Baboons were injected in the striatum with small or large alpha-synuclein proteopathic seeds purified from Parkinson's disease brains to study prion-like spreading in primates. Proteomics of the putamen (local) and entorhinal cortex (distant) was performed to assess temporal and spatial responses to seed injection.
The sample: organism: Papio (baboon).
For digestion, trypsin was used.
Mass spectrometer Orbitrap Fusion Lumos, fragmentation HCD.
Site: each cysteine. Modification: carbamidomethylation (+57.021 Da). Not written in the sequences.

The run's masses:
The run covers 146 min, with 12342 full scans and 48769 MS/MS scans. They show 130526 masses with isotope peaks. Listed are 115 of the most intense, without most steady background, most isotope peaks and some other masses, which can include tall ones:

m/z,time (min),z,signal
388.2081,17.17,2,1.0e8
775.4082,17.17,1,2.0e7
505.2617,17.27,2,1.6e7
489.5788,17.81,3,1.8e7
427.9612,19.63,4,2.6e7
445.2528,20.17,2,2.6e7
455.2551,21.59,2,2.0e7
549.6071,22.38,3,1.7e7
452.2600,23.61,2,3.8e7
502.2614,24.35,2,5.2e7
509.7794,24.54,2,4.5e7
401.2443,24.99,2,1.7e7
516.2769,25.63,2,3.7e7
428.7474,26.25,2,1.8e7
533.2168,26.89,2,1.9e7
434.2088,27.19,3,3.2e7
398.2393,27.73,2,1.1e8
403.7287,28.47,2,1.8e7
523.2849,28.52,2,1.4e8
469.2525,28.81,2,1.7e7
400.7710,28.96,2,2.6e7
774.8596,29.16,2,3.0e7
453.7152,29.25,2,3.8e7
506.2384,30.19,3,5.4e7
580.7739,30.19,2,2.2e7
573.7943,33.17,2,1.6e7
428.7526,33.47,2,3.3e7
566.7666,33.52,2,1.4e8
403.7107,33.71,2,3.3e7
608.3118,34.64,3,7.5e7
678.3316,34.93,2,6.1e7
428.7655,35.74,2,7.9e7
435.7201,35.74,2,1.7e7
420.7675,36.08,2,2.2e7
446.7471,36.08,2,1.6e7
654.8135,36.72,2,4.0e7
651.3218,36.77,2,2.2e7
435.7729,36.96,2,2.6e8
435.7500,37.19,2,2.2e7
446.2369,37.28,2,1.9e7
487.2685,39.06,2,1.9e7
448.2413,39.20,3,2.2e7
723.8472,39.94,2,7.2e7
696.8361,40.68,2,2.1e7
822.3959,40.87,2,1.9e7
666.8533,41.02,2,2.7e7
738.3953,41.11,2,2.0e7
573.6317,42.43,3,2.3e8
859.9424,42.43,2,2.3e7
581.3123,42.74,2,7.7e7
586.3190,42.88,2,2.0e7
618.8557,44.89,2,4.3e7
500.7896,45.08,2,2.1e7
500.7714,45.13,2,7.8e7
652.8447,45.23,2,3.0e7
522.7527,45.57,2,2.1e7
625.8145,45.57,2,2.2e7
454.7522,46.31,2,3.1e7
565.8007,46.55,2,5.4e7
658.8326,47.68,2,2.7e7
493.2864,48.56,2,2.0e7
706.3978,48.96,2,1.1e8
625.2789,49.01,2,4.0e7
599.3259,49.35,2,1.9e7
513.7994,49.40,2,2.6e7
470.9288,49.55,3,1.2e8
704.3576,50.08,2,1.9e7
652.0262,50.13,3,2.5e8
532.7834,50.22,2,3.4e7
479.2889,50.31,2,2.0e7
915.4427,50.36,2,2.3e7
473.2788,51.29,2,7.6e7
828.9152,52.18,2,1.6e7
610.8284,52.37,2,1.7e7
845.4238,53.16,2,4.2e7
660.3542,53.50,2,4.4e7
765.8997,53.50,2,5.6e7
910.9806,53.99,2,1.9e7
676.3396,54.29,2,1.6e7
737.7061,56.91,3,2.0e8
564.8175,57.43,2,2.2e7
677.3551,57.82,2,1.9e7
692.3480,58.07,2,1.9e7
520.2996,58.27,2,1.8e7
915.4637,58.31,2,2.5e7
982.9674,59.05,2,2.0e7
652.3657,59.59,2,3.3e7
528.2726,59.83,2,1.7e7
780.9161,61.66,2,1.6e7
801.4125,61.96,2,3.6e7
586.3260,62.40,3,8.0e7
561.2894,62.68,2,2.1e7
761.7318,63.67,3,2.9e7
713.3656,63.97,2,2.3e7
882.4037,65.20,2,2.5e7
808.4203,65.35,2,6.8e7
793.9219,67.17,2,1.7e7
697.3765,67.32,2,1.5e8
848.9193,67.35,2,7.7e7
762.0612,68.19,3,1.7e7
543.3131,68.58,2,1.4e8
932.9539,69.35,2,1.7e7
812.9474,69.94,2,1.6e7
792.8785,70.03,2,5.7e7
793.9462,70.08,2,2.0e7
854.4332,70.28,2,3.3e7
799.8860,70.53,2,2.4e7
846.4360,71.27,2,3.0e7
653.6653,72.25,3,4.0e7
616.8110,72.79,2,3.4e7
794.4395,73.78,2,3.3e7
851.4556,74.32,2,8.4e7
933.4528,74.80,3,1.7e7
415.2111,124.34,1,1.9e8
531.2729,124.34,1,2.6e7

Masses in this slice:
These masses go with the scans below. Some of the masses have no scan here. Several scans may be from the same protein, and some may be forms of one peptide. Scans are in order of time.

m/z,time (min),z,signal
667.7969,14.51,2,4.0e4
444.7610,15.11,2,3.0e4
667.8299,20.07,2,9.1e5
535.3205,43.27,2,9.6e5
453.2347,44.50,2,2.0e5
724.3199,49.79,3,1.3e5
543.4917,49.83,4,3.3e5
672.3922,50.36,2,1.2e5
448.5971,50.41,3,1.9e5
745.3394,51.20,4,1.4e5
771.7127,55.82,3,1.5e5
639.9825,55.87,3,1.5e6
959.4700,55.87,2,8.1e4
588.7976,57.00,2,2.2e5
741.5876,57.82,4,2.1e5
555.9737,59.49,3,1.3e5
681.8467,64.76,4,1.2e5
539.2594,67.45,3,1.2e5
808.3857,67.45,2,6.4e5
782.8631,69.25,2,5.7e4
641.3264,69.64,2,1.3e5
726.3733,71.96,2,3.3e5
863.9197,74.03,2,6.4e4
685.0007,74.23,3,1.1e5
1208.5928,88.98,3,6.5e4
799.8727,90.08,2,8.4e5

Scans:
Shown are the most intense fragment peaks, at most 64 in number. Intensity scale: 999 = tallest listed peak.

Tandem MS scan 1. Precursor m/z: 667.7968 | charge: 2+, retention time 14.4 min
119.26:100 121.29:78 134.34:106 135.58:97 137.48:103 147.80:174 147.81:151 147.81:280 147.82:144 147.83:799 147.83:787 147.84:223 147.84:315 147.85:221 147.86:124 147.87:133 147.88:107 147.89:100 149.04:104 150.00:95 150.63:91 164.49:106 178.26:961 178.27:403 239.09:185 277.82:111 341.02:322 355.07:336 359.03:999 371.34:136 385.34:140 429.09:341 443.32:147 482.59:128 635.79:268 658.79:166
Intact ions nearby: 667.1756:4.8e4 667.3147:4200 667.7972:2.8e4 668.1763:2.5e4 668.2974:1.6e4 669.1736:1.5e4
Candidates: unassigned

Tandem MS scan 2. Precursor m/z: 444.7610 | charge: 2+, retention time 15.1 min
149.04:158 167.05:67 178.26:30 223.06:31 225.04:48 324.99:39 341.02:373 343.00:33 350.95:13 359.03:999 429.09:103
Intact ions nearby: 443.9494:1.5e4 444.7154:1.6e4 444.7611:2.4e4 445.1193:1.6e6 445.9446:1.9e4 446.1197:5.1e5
Candidates:
- HVHLVQR (about even, 60%)
Fragment ions: none

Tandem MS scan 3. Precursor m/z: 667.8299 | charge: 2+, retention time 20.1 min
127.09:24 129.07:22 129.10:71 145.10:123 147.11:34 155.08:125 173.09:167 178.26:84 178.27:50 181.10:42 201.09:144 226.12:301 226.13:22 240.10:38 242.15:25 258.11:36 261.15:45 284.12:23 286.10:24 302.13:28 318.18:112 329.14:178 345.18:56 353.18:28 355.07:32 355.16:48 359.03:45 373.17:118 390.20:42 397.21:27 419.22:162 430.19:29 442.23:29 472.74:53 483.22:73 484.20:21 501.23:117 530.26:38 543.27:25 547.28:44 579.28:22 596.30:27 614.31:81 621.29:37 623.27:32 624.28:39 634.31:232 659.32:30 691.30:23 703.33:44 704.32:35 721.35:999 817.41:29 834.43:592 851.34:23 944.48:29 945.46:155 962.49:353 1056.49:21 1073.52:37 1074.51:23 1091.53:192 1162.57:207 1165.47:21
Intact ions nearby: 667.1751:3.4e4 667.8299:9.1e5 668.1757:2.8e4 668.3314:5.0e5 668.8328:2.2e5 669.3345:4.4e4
Candidates:
- ATAEQISSQTGNK (almost certain, 99%)
Fragment ions: y7 721.35; y8 834.43; y9 962.49; b3-H2O 226.12; y6 634.31; y11 1162.57; y10 1091.53; int. AEQ 329.14; b2 173.09; y4 419.22; y9-NH3 945.46; int. AE 201.09; b2-H2O 155.08; a2 145.10; b4 373.17; b5 501.23; y3 318.18; b6 614.31; b5-H2O 483.22; y1-H2O 129.10; a4 345.18; y9-H2O(2+) 472.74; b4-H2O 355.16; y2 261.15; y7-H2O 703.33; y5 547.28; int. EQ-H2O 240.10; y5-NH3 530.26; y10-H2O 1073.52; int. EQ 258.11; y7-NH3 704.32; y1 147.11; int. TAEQ 430.19; int. AEQI 442.23; y9-H2O 944.48; int. TAE 302.13; b6-H2O 596.30; int. QI 242.15; b11 1074.51; int. TAE-H2O 284.12; b11-H2O 1056.49; b5-NH3 484.20

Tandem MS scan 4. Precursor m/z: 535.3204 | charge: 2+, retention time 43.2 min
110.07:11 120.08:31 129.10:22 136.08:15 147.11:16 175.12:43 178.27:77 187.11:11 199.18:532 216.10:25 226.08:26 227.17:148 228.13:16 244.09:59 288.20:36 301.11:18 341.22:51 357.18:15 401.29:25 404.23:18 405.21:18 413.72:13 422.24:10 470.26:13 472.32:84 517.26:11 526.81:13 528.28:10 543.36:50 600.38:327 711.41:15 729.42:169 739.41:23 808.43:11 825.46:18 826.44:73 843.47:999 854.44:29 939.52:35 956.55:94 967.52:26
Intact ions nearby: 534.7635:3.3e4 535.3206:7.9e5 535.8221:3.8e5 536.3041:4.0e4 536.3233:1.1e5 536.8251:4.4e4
Candidates:
- IINEGAAILR (almost certain, 99%)
Fragment ions: y8 843.47; a2 199.18; y6 600.38; y7 729.42; b2 227.17; y9 956.55; y4 472.32; y8-NH3 826.44; int. NE 244.09; b3 341.22; y5 543.36; y1 175.12; y2 288.20; y9-NH3 939.52; int. NE-H2O 226.08; int. NE-CO 216.10; y3 401.29; y8-H2O 825.46; int. NEG 301.11; int. IN 228.13; y7-H2O 711.41; int. INE 357.18; precursor-NH3(2+) 526.81; b4 470.26; y8-NH3(2+) 413.72; y8(2+) 422.24

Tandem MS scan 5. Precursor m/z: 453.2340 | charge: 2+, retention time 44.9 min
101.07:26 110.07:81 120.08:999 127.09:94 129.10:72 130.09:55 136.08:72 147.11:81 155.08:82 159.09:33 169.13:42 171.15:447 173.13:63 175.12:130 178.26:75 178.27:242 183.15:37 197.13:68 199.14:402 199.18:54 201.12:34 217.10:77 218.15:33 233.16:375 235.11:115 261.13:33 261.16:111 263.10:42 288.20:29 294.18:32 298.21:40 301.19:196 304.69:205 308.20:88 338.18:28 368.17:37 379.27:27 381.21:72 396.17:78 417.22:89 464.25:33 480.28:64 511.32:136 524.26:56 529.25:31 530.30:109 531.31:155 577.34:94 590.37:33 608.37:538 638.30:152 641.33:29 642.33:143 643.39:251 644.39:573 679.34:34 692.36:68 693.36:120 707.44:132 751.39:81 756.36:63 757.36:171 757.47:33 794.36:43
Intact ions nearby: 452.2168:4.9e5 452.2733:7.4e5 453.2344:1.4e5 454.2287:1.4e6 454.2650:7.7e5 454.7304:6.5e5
Candidates:
- GPLNWYR (highly likely, 90%)
Fragment ions: y4 638.30; y1 175.12; a2 127.09; b2 155.08; y5 751.39; Imm-Y 136.08; y3 524.26; Imm-W 159.09; y2 338.18
Looks chimeric with: VVVPPLPGK [z=2] - y1 147.11; b2 199.14; b3 298.21; y3 301.19; y5 511.32; y6 608.37; y7 707.44

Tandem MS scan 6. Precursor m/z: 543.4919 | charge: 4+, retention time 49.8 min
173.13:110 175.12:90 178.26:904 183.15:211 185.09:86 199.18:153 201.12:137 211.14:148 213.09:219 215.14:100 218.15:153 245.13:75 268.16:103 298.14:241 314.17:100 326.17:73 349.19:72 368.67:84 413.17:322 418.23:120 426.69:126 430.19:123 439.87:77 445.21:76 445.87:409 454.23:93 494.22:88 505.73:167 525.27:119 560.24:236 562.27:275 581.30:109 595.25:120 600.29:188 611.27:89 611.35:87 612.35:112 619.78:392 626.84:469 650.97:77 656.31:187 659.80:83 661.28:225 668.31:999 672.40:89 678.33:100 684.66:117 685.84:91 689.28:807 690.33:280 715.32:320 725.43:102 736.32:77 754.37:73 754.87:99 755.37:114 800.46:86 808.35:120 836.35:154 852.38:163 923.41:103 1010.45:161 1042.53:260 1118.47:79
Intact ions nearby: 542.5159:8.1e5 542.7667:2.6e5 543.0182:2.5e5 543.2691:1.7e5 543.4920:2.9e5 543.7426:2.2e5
Candidates:
- FPAEDEFPDLSAHN(+0.98)NHMAK (highly likely, 95%)
Fragment ions: y12(2+) 668.31; b6 689.28; y12(3+) 445.87; y11(2+) 619.78; int. PAED 413.17; y6 715.32; y10(2+) 562.27; int. PAE 298.14; b5 560.24; a6 661.28; int. PD 213.09; y5 600.29; y9(2+) 505.73; y7 852.38; y9 1010.45; b7 836.35; y2 218.15; y2-NH3 201.12; y7(2+) 426.69; a7 808.35; y8 923.41; y11-NH3(2+) 611.27; int. PD-CO 185.09; y12-NH3(2+) 659.80; b4 445.21; b2 245.13; int. PDL 326.17; y3 349.19

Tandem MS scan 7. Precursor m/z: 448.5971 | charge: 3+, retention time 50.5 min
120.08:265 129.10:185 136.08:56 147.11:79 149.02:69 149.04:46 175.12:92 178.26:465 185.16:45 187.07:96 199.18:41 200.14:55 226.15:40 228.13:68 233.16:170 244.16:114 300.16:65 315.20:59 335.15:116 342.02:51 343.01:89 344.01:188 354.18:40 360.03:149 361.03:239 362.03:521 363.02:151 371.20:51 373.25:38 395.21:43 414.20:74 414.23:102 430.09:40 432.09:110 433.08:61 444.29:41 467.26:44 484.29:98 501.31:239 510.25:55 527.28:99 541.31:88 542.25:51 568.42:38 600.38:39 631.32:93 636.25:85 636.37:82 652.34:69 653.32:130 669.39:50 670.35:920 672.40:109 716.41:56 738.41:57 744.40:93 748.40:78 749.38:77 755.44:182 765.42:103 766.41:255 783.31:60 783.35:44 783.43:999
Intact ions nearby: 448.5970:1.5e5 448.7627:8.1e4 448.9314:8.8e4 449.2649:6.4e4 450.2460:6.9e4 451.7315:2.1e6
Candidates:
- DVRPYIVGAVVR (highly likely, 90%)
Fragment ions: y5 501.31; y5-NH3 484.29; b6 744.40; b5 631.32; y1 175.12; a6 716.41; Imm-Y 136.08; b3 371.20; y4 444.29; b3-NH3 354.18; y6 600.38; y3 373.25

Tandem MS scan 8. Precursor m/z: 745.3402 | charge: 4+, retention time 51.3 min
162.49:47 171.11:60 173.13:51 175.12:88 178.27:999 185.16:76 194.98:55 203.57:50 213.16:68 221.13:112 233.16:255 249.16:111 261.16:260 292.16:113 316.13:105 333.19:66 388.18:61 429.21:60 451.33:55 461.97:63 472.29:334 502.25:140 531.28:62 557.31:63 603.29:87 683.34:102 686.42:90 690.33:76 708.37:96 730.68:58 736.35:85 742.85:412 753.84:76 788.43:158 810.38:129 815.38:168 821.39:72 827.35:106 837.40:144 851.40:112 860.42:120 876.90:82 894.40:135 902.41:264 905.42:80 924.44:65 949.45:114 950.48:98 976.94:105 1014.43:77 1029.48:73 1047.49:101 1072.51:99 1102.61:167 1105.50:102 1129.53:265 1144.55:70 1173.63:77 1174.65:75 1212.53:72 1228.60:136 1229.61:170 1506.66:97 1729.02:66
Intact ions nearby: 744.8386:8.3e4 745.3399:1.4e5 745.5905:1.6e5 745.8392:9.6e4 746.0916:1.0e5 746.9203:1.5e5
Candidates:
- YKVEYPTM(+15.99)YSTDPENGHIFNCIQR (highly likely, 90%)
Fragment ions: y12(2+) 742.85; y6 837.40; y15(2+) 894.40; b2 292.16; b5 683.34; y7 950.48; y1 175.12; y5 690.33; y9 1144.55
Looks chimeric with: IFVGGLSPDTPEEK [z=2] - b2 261.16; y4 502.25; y5 603.29; y7 815.38; y8 902.41; y10 1072.51; y11 1129.53; y12 1228.60

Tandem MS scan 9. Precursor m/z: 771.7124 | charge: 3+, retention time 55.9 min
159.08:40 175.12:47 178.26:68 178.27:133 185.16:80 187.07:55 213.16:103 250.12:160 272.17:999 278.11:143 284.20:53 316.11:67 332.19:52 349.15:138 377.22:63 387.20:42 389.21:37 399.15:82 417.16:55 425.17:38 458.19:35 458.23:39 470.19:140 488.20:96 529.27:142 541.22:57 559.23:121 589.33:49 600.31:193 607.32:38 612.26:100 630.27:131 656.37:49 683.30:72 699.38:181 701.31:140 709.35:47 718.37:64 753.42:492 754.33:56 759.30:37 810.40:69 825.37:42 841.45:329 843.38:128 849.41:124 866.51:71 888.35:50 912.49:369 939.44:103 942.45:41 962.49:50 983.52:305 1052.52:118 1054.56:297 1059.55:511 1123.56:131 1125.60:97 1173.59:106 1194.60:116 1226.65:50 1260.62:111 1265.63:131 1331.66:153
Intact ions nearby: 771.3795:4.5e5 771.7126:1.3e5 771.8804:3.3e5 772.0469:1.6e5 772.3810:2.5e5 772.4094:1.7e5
Candidates:
- AACQEAQEFGNQLIPPNAQVK (highly likely, 90%)
Fragment ions: y7 753.42; y8 866.51; y7(2+) 377.22; b8 888.35; y6 656.37; b7 759.30
Looks chimeric with: VLASNPIMESIGNAK [z=2] - b2 213.16; b3 284.20; y3 332.19; y4 389.21; y6 589.33; y7 718.37; y8 849.41; y9 962.49; y10 1059.55; y11 1173.59; y12 1260.62; y13 1331.66

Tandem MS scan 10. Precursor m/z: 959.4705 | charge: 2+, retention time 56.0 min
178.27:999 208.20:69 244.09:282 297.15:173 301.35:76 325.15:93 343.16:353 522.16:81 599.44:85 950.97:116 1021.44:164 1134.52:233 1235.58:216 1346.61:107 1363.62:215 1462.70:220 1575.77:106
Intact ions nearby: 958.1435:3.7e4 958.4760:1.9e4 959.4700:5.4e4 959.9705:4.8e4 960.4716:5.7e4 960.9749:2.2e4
Candidates:
- ENVLVQTLNHEMYEAK (highly likely, 90%)
Fragment ions: b3 343.16; b2 244.09; y9 1134.52; y12 1462.70; y10 1235.58; y11 1363.62; y8 1021.44; precursor-NH3(2+) 950.97; y11-NH3 1346.61; y13 1575.77; b3-H2O 325.15

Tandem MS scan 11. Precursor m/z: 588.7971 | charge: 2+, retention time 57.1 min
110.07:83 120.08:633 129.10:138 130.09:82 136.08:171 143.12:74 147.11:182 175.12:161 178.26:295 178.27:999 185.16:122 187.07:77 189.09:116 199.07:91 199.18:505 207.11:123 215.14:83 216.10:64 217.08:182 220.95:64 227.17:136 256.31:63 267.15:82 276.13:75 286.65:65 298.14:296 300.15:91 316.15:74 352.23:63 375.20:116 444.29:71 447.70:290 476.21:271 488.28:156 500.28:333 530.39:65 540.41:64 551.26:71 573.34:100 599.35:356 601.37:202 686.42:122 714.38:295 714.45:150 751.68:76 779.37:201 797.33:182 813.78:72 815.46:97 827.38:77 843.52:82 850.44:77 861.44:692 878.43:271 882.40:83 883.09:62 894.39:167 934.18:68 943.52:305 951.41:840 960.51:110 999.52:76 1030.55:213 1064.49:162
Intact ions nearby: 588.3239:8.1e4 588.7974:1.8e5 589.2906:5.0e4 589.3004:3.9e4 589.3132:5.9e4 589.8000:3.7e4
Candidates:
- DTVFDVPVER (almost certain, 99%)
Fragment ions: y7 861.44; Imm-F 120.08; y5 599.35; y4 500.28; b3-H2O 298.14; y6 714.38; b2 217.08; y1 175.12; a2 189.09; y8 960.51; b2-H2O 199.07; b3 316.15

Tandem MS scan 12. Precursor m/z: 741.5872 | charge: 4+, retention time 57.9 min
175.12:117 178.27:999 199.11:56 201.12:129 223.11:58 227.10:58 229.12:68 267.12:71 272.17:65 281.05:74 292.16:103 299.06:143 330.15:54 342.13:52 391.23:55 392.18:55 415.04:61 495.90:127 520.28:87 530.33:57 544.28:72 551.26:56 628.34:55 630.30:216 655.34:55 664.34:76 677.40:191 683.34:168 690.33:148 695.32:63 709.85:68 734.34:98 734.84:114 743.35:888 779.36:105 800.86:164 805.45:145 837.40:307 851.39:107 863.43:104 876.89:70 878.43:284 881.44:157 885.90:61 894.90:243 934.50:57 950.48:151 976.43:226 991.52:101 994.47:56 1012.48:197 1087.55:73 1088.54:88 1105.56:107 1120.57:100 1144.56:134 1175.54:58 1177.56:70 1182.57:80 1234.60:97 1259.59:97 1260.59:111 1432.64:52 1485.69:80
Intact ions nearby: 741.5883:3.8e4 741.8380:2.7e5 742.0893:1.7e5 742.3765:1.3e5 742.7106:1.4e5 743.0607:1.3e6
Compared with scan 8, this peptide measures about 15.01 Da lighter. Shared peaks include scan 8's b2, b5, y1, y5, y6, y7 and y9.
Candidates:
- YKVEYPTMYSTDPEN(+0.98)GHIFNCIQR (almost certain, 99%)
Fragment ions: y12(2+) 743.35; y6 837.40; y15(2+) 894.90; y16(2+) 976.43; y10(2+) 630.30; b8 1012.48; b5 683.34; y13(2+) 800.86; b7 881.44; y7 950.48; y5 690.33; y9 1144.56; int. VE-CO 201.12; y12(3+) 495.90; y1 175.12; y12-H2O(2+) M+1 734.84; y10 M+1 1260.59; y14(2+) 851.39; b7-H2O 863.43; b2 292.16; y12-H2O(2+) 734.34; y10 1259.59; b4 520.28; y12 1485.69; y8 1087.55; y8(2+) 544.28; int. VE 229.12; y15-H2O(2+) 885.90; int. PE 227.10; b9 1175.54; b8-H2O 994.47; int. PT 199.11; b3 391.23; int. VEY 392.18; a5 655.34; int. PTM 330.15; int. DPE 342.13

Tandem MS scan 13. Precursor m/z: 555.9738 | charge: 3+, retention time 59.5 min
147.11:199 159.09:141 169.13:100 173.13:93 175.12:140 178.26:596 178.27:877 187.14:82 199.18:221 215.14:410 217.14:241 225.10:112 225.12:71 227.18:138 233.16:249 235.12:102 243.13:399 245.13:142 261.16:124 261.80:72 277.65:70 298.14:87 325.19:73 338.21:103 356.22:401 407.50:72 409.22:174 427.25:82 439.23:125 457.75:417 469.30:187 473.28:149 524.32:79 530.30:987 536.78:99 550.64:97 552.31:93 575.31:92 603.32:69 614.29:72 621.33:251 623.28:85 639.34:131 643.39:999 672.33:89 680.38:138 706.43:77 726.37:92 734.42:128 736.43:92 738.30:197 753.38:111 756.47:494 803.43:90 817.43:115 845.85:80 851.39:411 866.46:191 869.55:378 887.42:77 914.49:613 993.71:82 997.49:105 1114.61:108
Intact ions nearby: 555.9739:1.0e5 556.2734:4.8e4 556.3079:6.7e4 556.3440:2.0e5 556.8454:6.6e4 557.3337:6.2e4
Candidates:
- HSTLISIPHSFLWK (almost certain, 99%)
Fragment ions: y7 914.49; y7(2+) 457.75; b6-H2O 621.33; y1 147.11; y6(2+) 409.22; Imm-W 159.09; y5 680.38; b6 639.34; b7-H2O 734.42; b4 439.23; y6 817.43; b2 225.10; y9 1114.61; b5 552.31; a5 524.32
Looks chimeric with: ELLIIGGVAAR [z=2] - y1 175.12; b2 243.13; b3 356.22; b4 469.30; y5 473.28; y6 530.30; y7 643.39; y8 756.47; y9 869.55

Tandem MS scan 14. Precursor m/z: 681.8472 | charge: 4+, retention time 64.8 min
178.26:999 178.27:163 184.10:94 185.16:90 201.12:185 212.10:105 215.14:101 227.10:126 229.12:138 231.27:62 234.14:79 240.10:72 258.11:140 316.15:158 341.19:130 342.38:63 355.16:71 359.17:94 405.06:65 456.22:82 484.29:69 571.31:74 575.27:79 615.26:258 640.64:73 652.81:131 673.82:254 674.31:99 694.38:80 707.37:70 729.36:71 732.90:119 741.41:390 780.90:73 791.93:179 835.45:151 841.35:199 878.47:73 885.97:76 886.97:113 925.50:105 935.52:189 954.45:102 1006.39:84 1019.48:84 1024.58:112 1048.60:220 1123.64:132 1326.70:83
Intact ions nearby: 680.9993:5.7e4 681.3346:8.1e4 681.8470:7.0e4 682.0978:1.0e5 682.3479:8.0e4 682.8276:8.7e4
Candidates:
- VEEQEPELTSTPNFVVEVIKN(+0.98)HGK (almost certain, 98%)
Fragment ions: y13(2+) 741.41; b5 615.26; b7 841.35; a2 201.12; y14(2+) 791.93; y15(2+) 835.45; b2 229.12; y10 1123.64; y3 341.19; y13-NH3(2+) 732.90; y9 1024.58; y8 925.50; b8 954.45; int. PNF 359.17; y4 456.22; y16(2+) 885.97; int. QEP 355.16

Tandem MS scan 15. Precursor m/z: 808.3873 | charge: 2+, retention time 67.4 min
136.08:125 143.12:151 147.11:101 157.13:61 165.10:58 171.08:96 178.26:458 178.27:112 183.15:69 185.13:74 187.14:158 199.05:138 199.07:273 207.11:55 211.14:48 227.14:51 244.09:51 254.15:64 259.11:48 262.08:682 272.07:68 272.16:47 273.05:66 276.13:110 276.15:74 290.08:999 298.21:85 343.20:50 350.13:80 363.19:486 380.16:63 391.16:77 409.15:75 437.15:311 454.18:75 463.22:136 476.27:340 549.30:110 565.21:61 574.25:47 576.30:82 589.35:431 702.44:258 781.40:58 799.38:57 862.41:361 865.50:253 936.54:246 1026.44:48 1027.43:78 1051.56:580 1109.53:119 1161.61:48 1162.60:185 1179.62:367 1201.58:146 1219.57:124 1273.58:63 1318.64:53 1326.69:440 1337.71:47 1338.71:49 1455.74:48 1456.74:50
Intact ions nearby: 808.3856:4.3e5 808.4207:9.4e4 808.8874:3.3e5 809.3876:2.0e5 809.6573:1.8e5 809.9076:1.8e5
Candidates:
- CEFQDAYILLSEK (almost certain, 99%)
Fragment ions: b2 290.08; a2 262.08; y9 1051.56; y3 363.19; y11 1326.69; y5 589.35; y10 1179.62; y4 476.27; b3 437.15; y6 702.44; y7 865.50; y8 936.54; y10-NH3 1162.60; int. DAYI 463.22; Imm-Y 136.08; int. FQ 276.13; y1 147.11; int. DAY 350.13; int. FQD 391.16; a3 409.15; y2 276.15; b2-H2O 272.07; b4 565.21; precursor-H2O(2+) 799.38; int. QD 244.09; y12 M+1 1456.74; y12 1455.74; y10-H2O 1161.61
Looks chimeric with: AILVDLEPGTMDSVR [z=2] - b2 185.13; b3 298.21; y8 862.41; y11 1219.57; y12 1318.64

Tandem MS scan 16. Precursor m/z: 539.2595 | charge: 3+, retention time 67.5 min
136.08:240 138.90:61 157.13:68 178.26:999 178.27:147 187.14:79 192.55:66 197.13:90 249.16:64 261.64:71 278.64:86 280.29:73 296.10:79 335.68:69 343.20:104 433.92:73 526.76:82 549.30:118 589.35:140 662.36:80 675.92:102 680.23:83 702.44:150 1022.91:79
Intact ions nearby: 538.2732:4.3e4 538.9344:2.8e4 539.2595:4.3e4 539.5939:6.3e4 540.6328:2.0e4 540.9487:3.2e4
Candidates:
- CEFQDAYILLSEK (highly likely, 90%)
Fragment ions: Imm-Y 136.08; y6 702.44; y5 589.35; b5 680.23

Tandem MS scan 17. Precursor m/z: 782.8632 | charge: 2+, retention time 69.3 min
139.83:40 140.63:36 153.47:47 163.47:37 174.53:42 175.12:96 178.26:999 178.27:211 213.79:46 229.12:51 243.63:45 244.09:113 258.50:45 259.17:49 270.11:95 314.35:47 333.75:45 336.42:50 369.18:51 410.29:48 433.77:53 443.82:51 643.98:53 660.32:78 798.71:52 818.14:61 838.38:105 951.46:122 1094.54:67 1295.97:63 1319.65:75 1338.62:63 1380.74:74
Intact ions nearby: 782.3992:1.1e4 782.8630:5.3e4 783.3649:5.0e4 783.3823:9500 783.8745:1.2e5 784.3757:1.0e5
Candidates:
- MNPGDVITFDNWR (highly likely, 85%)
Fragment ions: y7 951.46; y6 838.38; y1 175.12; y11(2+) 660.32; y11 1319.65

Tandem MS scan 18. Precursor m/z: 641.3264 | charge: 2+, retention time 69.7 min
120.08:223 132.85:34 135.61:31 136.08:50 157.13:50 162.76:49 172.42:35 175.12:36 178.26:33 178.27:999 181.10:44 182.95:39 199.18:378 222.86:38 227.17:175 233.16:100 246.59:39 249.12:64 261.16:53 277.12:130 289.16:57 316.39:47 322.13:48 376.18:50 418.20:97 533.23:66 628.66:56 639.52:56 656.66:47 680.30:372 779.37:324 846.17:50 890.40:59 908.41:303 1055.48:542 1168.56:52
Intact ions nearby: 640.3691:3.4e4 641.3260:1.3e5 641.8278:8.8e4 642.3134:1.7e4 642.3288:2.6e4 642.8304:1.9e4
Candidates:
- LLFEVFDENR (almost certain, 99%)
Fragment ions: y8 1055.48; a2 199.18; y5 680.30; y6 779.37; y7 908.41; Imm-F 120.08; b2 227.17; int. FE 277.12; int. LF-CO 233.16; y3 418.20; y4 533.23; int. FE-CO 249.12; y7-H2O 890.40; y2 289.16; int. LF 261.16; y9 1168.56; int. FEV 376.18; y1 175.12

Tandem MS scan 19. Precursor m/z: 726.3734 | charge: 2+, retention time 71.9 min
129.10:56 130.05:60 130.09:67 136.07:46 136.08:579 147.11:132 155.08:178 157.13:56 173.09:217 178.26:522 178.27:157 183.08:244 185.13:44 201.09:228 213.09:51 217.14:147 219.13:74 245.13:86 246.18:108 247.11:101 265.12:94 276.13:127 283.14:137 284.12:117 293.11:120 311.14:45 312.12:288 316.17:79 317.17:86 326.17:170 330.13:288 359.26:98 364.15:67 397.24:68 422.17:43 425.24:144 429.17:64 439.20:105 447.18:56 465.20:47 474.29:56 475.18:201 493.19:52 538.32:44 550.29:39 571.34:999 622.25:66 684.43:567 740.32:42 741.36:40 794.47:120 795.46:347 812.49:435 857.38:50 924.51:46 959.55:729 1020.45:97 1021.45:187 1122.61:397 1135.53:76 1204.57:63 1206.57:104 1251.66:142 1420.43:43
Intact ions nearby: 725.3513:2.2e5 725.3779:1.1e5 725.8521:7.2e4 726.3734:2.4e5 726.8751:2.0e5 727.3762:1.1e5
Candidates:
- EAEYFQLPDLVK (almost certain, 99%)
Fragment ions: y5 571.34; y8 959.55; Imm-Y 136.08; y6 684.43; y7 812.49; y9 1122.61; y7-NH3 795.46; b3-H2O 312.12; b3 330.13; b2-H2O 183.08; b2 201.09; a2 173.09; b4-H2O 475.18; int. LPD 326.17; int. PDLV 425.24; y10 1251.66; int. YF-CO 283.14; y1 147.11; int. FQ 276.13; int. EY 293.11; y7-H2O 794.47; y2 246.18; int. YFQ 439.20; y3 359.26; int. EY-CO 265.12; int. AEY 364.15; y1-NH3 130.09; b5-H2O 622.25; y1-H2O 129.10; y4 474.29; b4 493.19; int. PD 213.09; a4 465.20; int. YF 311.14

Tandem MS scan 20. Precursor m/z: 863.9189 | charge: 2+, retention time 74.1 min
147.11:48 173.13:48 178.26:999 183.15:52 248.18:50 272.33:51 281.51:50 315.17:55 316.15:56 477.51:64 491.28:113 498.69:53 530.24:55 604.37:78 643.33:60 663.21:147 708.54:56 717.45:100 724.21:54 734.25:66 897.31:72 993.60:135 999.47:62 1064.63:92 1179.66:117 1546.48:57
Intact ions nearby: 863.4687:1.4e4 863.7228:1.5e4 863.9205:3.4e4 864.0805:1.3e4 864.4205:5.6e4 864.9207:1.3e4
Candidates:
- CEFQ(-17.03)DAYILLSEKK (more likely than not, 70%)
Fragment ions: b5 663.21; y8 993.60; y10 1179.66; y4 491.28; y6 717.45; y9 1064.63; y5 604.37; b7 897.31; b6 734.25; y1 147.11

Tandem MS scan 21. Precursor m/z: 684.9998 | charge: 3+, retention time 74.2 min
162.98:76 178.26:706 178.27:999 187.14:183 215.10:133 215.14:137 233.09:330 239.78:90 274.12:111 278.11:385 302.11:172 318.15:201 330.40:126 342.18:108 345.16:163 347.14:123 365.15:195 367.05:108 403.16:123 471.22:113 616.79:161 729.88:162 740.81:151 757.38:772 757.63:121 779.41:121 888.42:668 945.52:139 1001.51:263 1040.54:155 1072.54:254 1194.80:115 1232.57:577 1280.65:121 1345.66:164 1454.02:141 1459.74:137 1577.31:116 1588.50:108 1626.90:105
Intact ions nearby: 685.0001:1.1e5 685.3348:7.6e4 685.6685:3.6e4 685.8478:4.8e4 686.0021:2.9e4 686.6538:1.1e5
Candidates:
- YNSMVLICALMGSESLHK (almost certain, 99%)
Fragment ions: y7 757.38; y8 888.42; y11 1232.57; b2 278.11; y9 1001.51; y10 1072.54; int. SMV 318.15; b3 365.15; y12 1345.66; int. ICA 345.16; y13(2+) 729.88; y11(2+) 616.79; b3-H2O 347.14; y14(2+) 779.41; int. IC 274.12

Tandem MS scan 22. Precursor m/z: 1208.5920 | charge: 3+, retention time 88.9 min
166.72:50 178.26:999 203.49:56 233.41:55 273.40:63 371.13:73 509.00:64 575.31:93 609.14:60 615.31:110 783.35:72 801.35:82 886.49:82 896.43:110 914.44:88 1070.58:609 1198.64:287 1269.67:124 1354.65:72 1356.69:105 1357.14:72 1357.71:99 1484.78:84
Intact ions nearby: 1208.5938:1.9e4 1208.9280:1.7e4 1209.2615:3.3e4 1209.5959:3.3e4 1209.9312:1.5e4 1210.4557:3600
Candidates:
- EGSLGDELLPLGFAEPEQQEGASAGAPSPTLELASR (highly likely, 90%)
Fragment ions: y10 1070.58; y12 1198.64; y13 1269.67; int. PLGFAE 615.31; b9-H2O 896.43; y14 1356.69; y5 575.31; b9 914.44; y16 1484.78; y8 886.49; b8 801.35; b8-H2O 783.35

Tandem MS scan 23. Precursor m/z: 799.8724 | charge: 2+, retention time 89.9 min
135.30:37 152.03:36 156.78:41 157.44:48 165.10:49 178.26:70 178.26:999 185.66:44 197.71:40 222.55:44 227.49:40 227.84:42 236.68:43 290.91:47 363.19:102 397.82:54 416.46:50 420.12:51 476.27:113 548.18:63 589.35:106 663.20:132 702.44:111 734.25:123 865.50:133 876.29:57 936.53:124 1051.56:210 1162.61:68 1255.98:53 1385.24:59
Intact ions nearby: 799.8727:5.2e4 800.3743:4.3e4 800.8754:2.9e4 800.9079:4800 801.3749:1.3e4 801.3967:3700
Relative to scan 16, this peptide measures about 17.03 Da lighter. The peaks in common include scan 16's y5 and y6. Shifted by that mass: scan 16's b5 to 663.20.
Candidates:
- CEFQ(-17.03)DAYILLSEK (more likely than not, 65%)
Fragment ions: y9 1051.56; y7 865.50; b5 663.20; y8 936.53; b6 734.25; y4 476.27; y6 702.44; y5 589.35; y3 363.19; y10 1162.61; b4 548.18

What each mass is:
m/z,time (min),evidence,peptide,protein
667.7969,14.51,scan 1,unlabelled,-
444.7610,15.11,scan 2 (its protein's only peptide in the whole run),HVHLVQR (uncertain),"MICALL2, if the peptide is right (rests on one peptide)"
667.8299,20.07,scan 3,ATAEQISSQTGNK,DECR1
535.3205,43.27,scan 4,IINEGAAILR,PPP3CB
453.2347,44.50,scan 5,GPLNWYR,EPHX2
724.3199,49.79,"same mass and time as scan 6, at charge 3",FPAEDEFPDLSAHN(+0.98)NHMAK,CKB
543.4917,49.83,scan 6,FPAEDEFPDLSAHN(+0.98)NHMAK,CKB
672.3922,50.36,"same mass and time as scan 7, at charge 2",DVRPYIVGAVVR,LRRC47
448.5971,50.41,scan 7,DVRPYIVGAVVR,LRRC47
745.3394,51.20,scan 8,YKVEYPTM(+15.99)YSTDPENGHIFNCIQR,"Glutathione S-transferase 3, mitochondrial (A0A2I3M439)"
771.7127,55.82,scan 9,AACQEAQEFGNQLIPPNAQVK,AGK
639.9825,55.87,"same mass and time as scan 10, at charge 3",ENVLVQTLNHEMYEAK,MAOB
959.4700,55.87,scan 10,ENVLVQTLNHEMYEAK,MAOB
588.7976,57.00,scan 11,DTVFDVPVER,BBOX1
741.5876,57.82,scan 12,YKVEYPTMYSTDPEN(+0.98)GHIFNCIQR,"Glutathione S-transferase 3, mitochondrial (A0A2I3M439)"
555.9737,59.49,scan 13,HSTLISIPHSFLWK,KCTD16
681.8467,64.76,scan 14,VEEQEPELTSTPNFVVEVIKN(+0.98)HGK,C1QBP
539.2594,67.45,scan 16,CEFQDAYILLSEK,"60 kDa heat shock protein, mitochondrial (A0A2I3MCE5)"
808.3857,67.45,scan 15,CEFQDAYILLSEK,"60 kDa heat shock protein, mitochondrial (A0A2I3MCE5)"
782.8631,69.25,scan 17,MNPGDVITFDNWR,BBOX1
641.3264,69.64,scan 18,LLFEVFDENR,NEDD4L
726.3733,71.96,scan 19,EAEYFQLPDLVK,KCTD16
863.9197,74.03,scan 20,CEFQ(-17.03)DAYILLSEKK (uncertain),"60 kDa heat shock protein, mitochondrial (A0A2I3MCE5), if the peptide is right"
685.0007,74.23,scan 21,YNSMVLICALMGSESLHK,RAP1GDS1
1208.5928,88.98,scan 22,EGSLGDELLPLGFAEPEQQEGASAGAPSPTLELASR,KCTD12
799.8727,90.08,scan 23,CEFQ(-17.03)DAYILLSEK (uncertain),"60 kDa heat shock protein, mitochondrial (A0A2I3MCE5), if the peptide is right"

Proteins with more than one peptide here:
- Scans 11 and 17: 2 peptides of Gamma-butyrobetaine dioxygenase (BBOX1, A0A2I3MQS4, Papio anubis). These scans cover residues 307-316 and 342-354 of its 397 residues.
- Scans 13 and 19: 2 peptides of Potassium channel tetramerization domain containing 16 (KCTD16, A0A096NRX9, Papio anubis). These scans cover residues 40-53 and 109-120 of its 318 residues.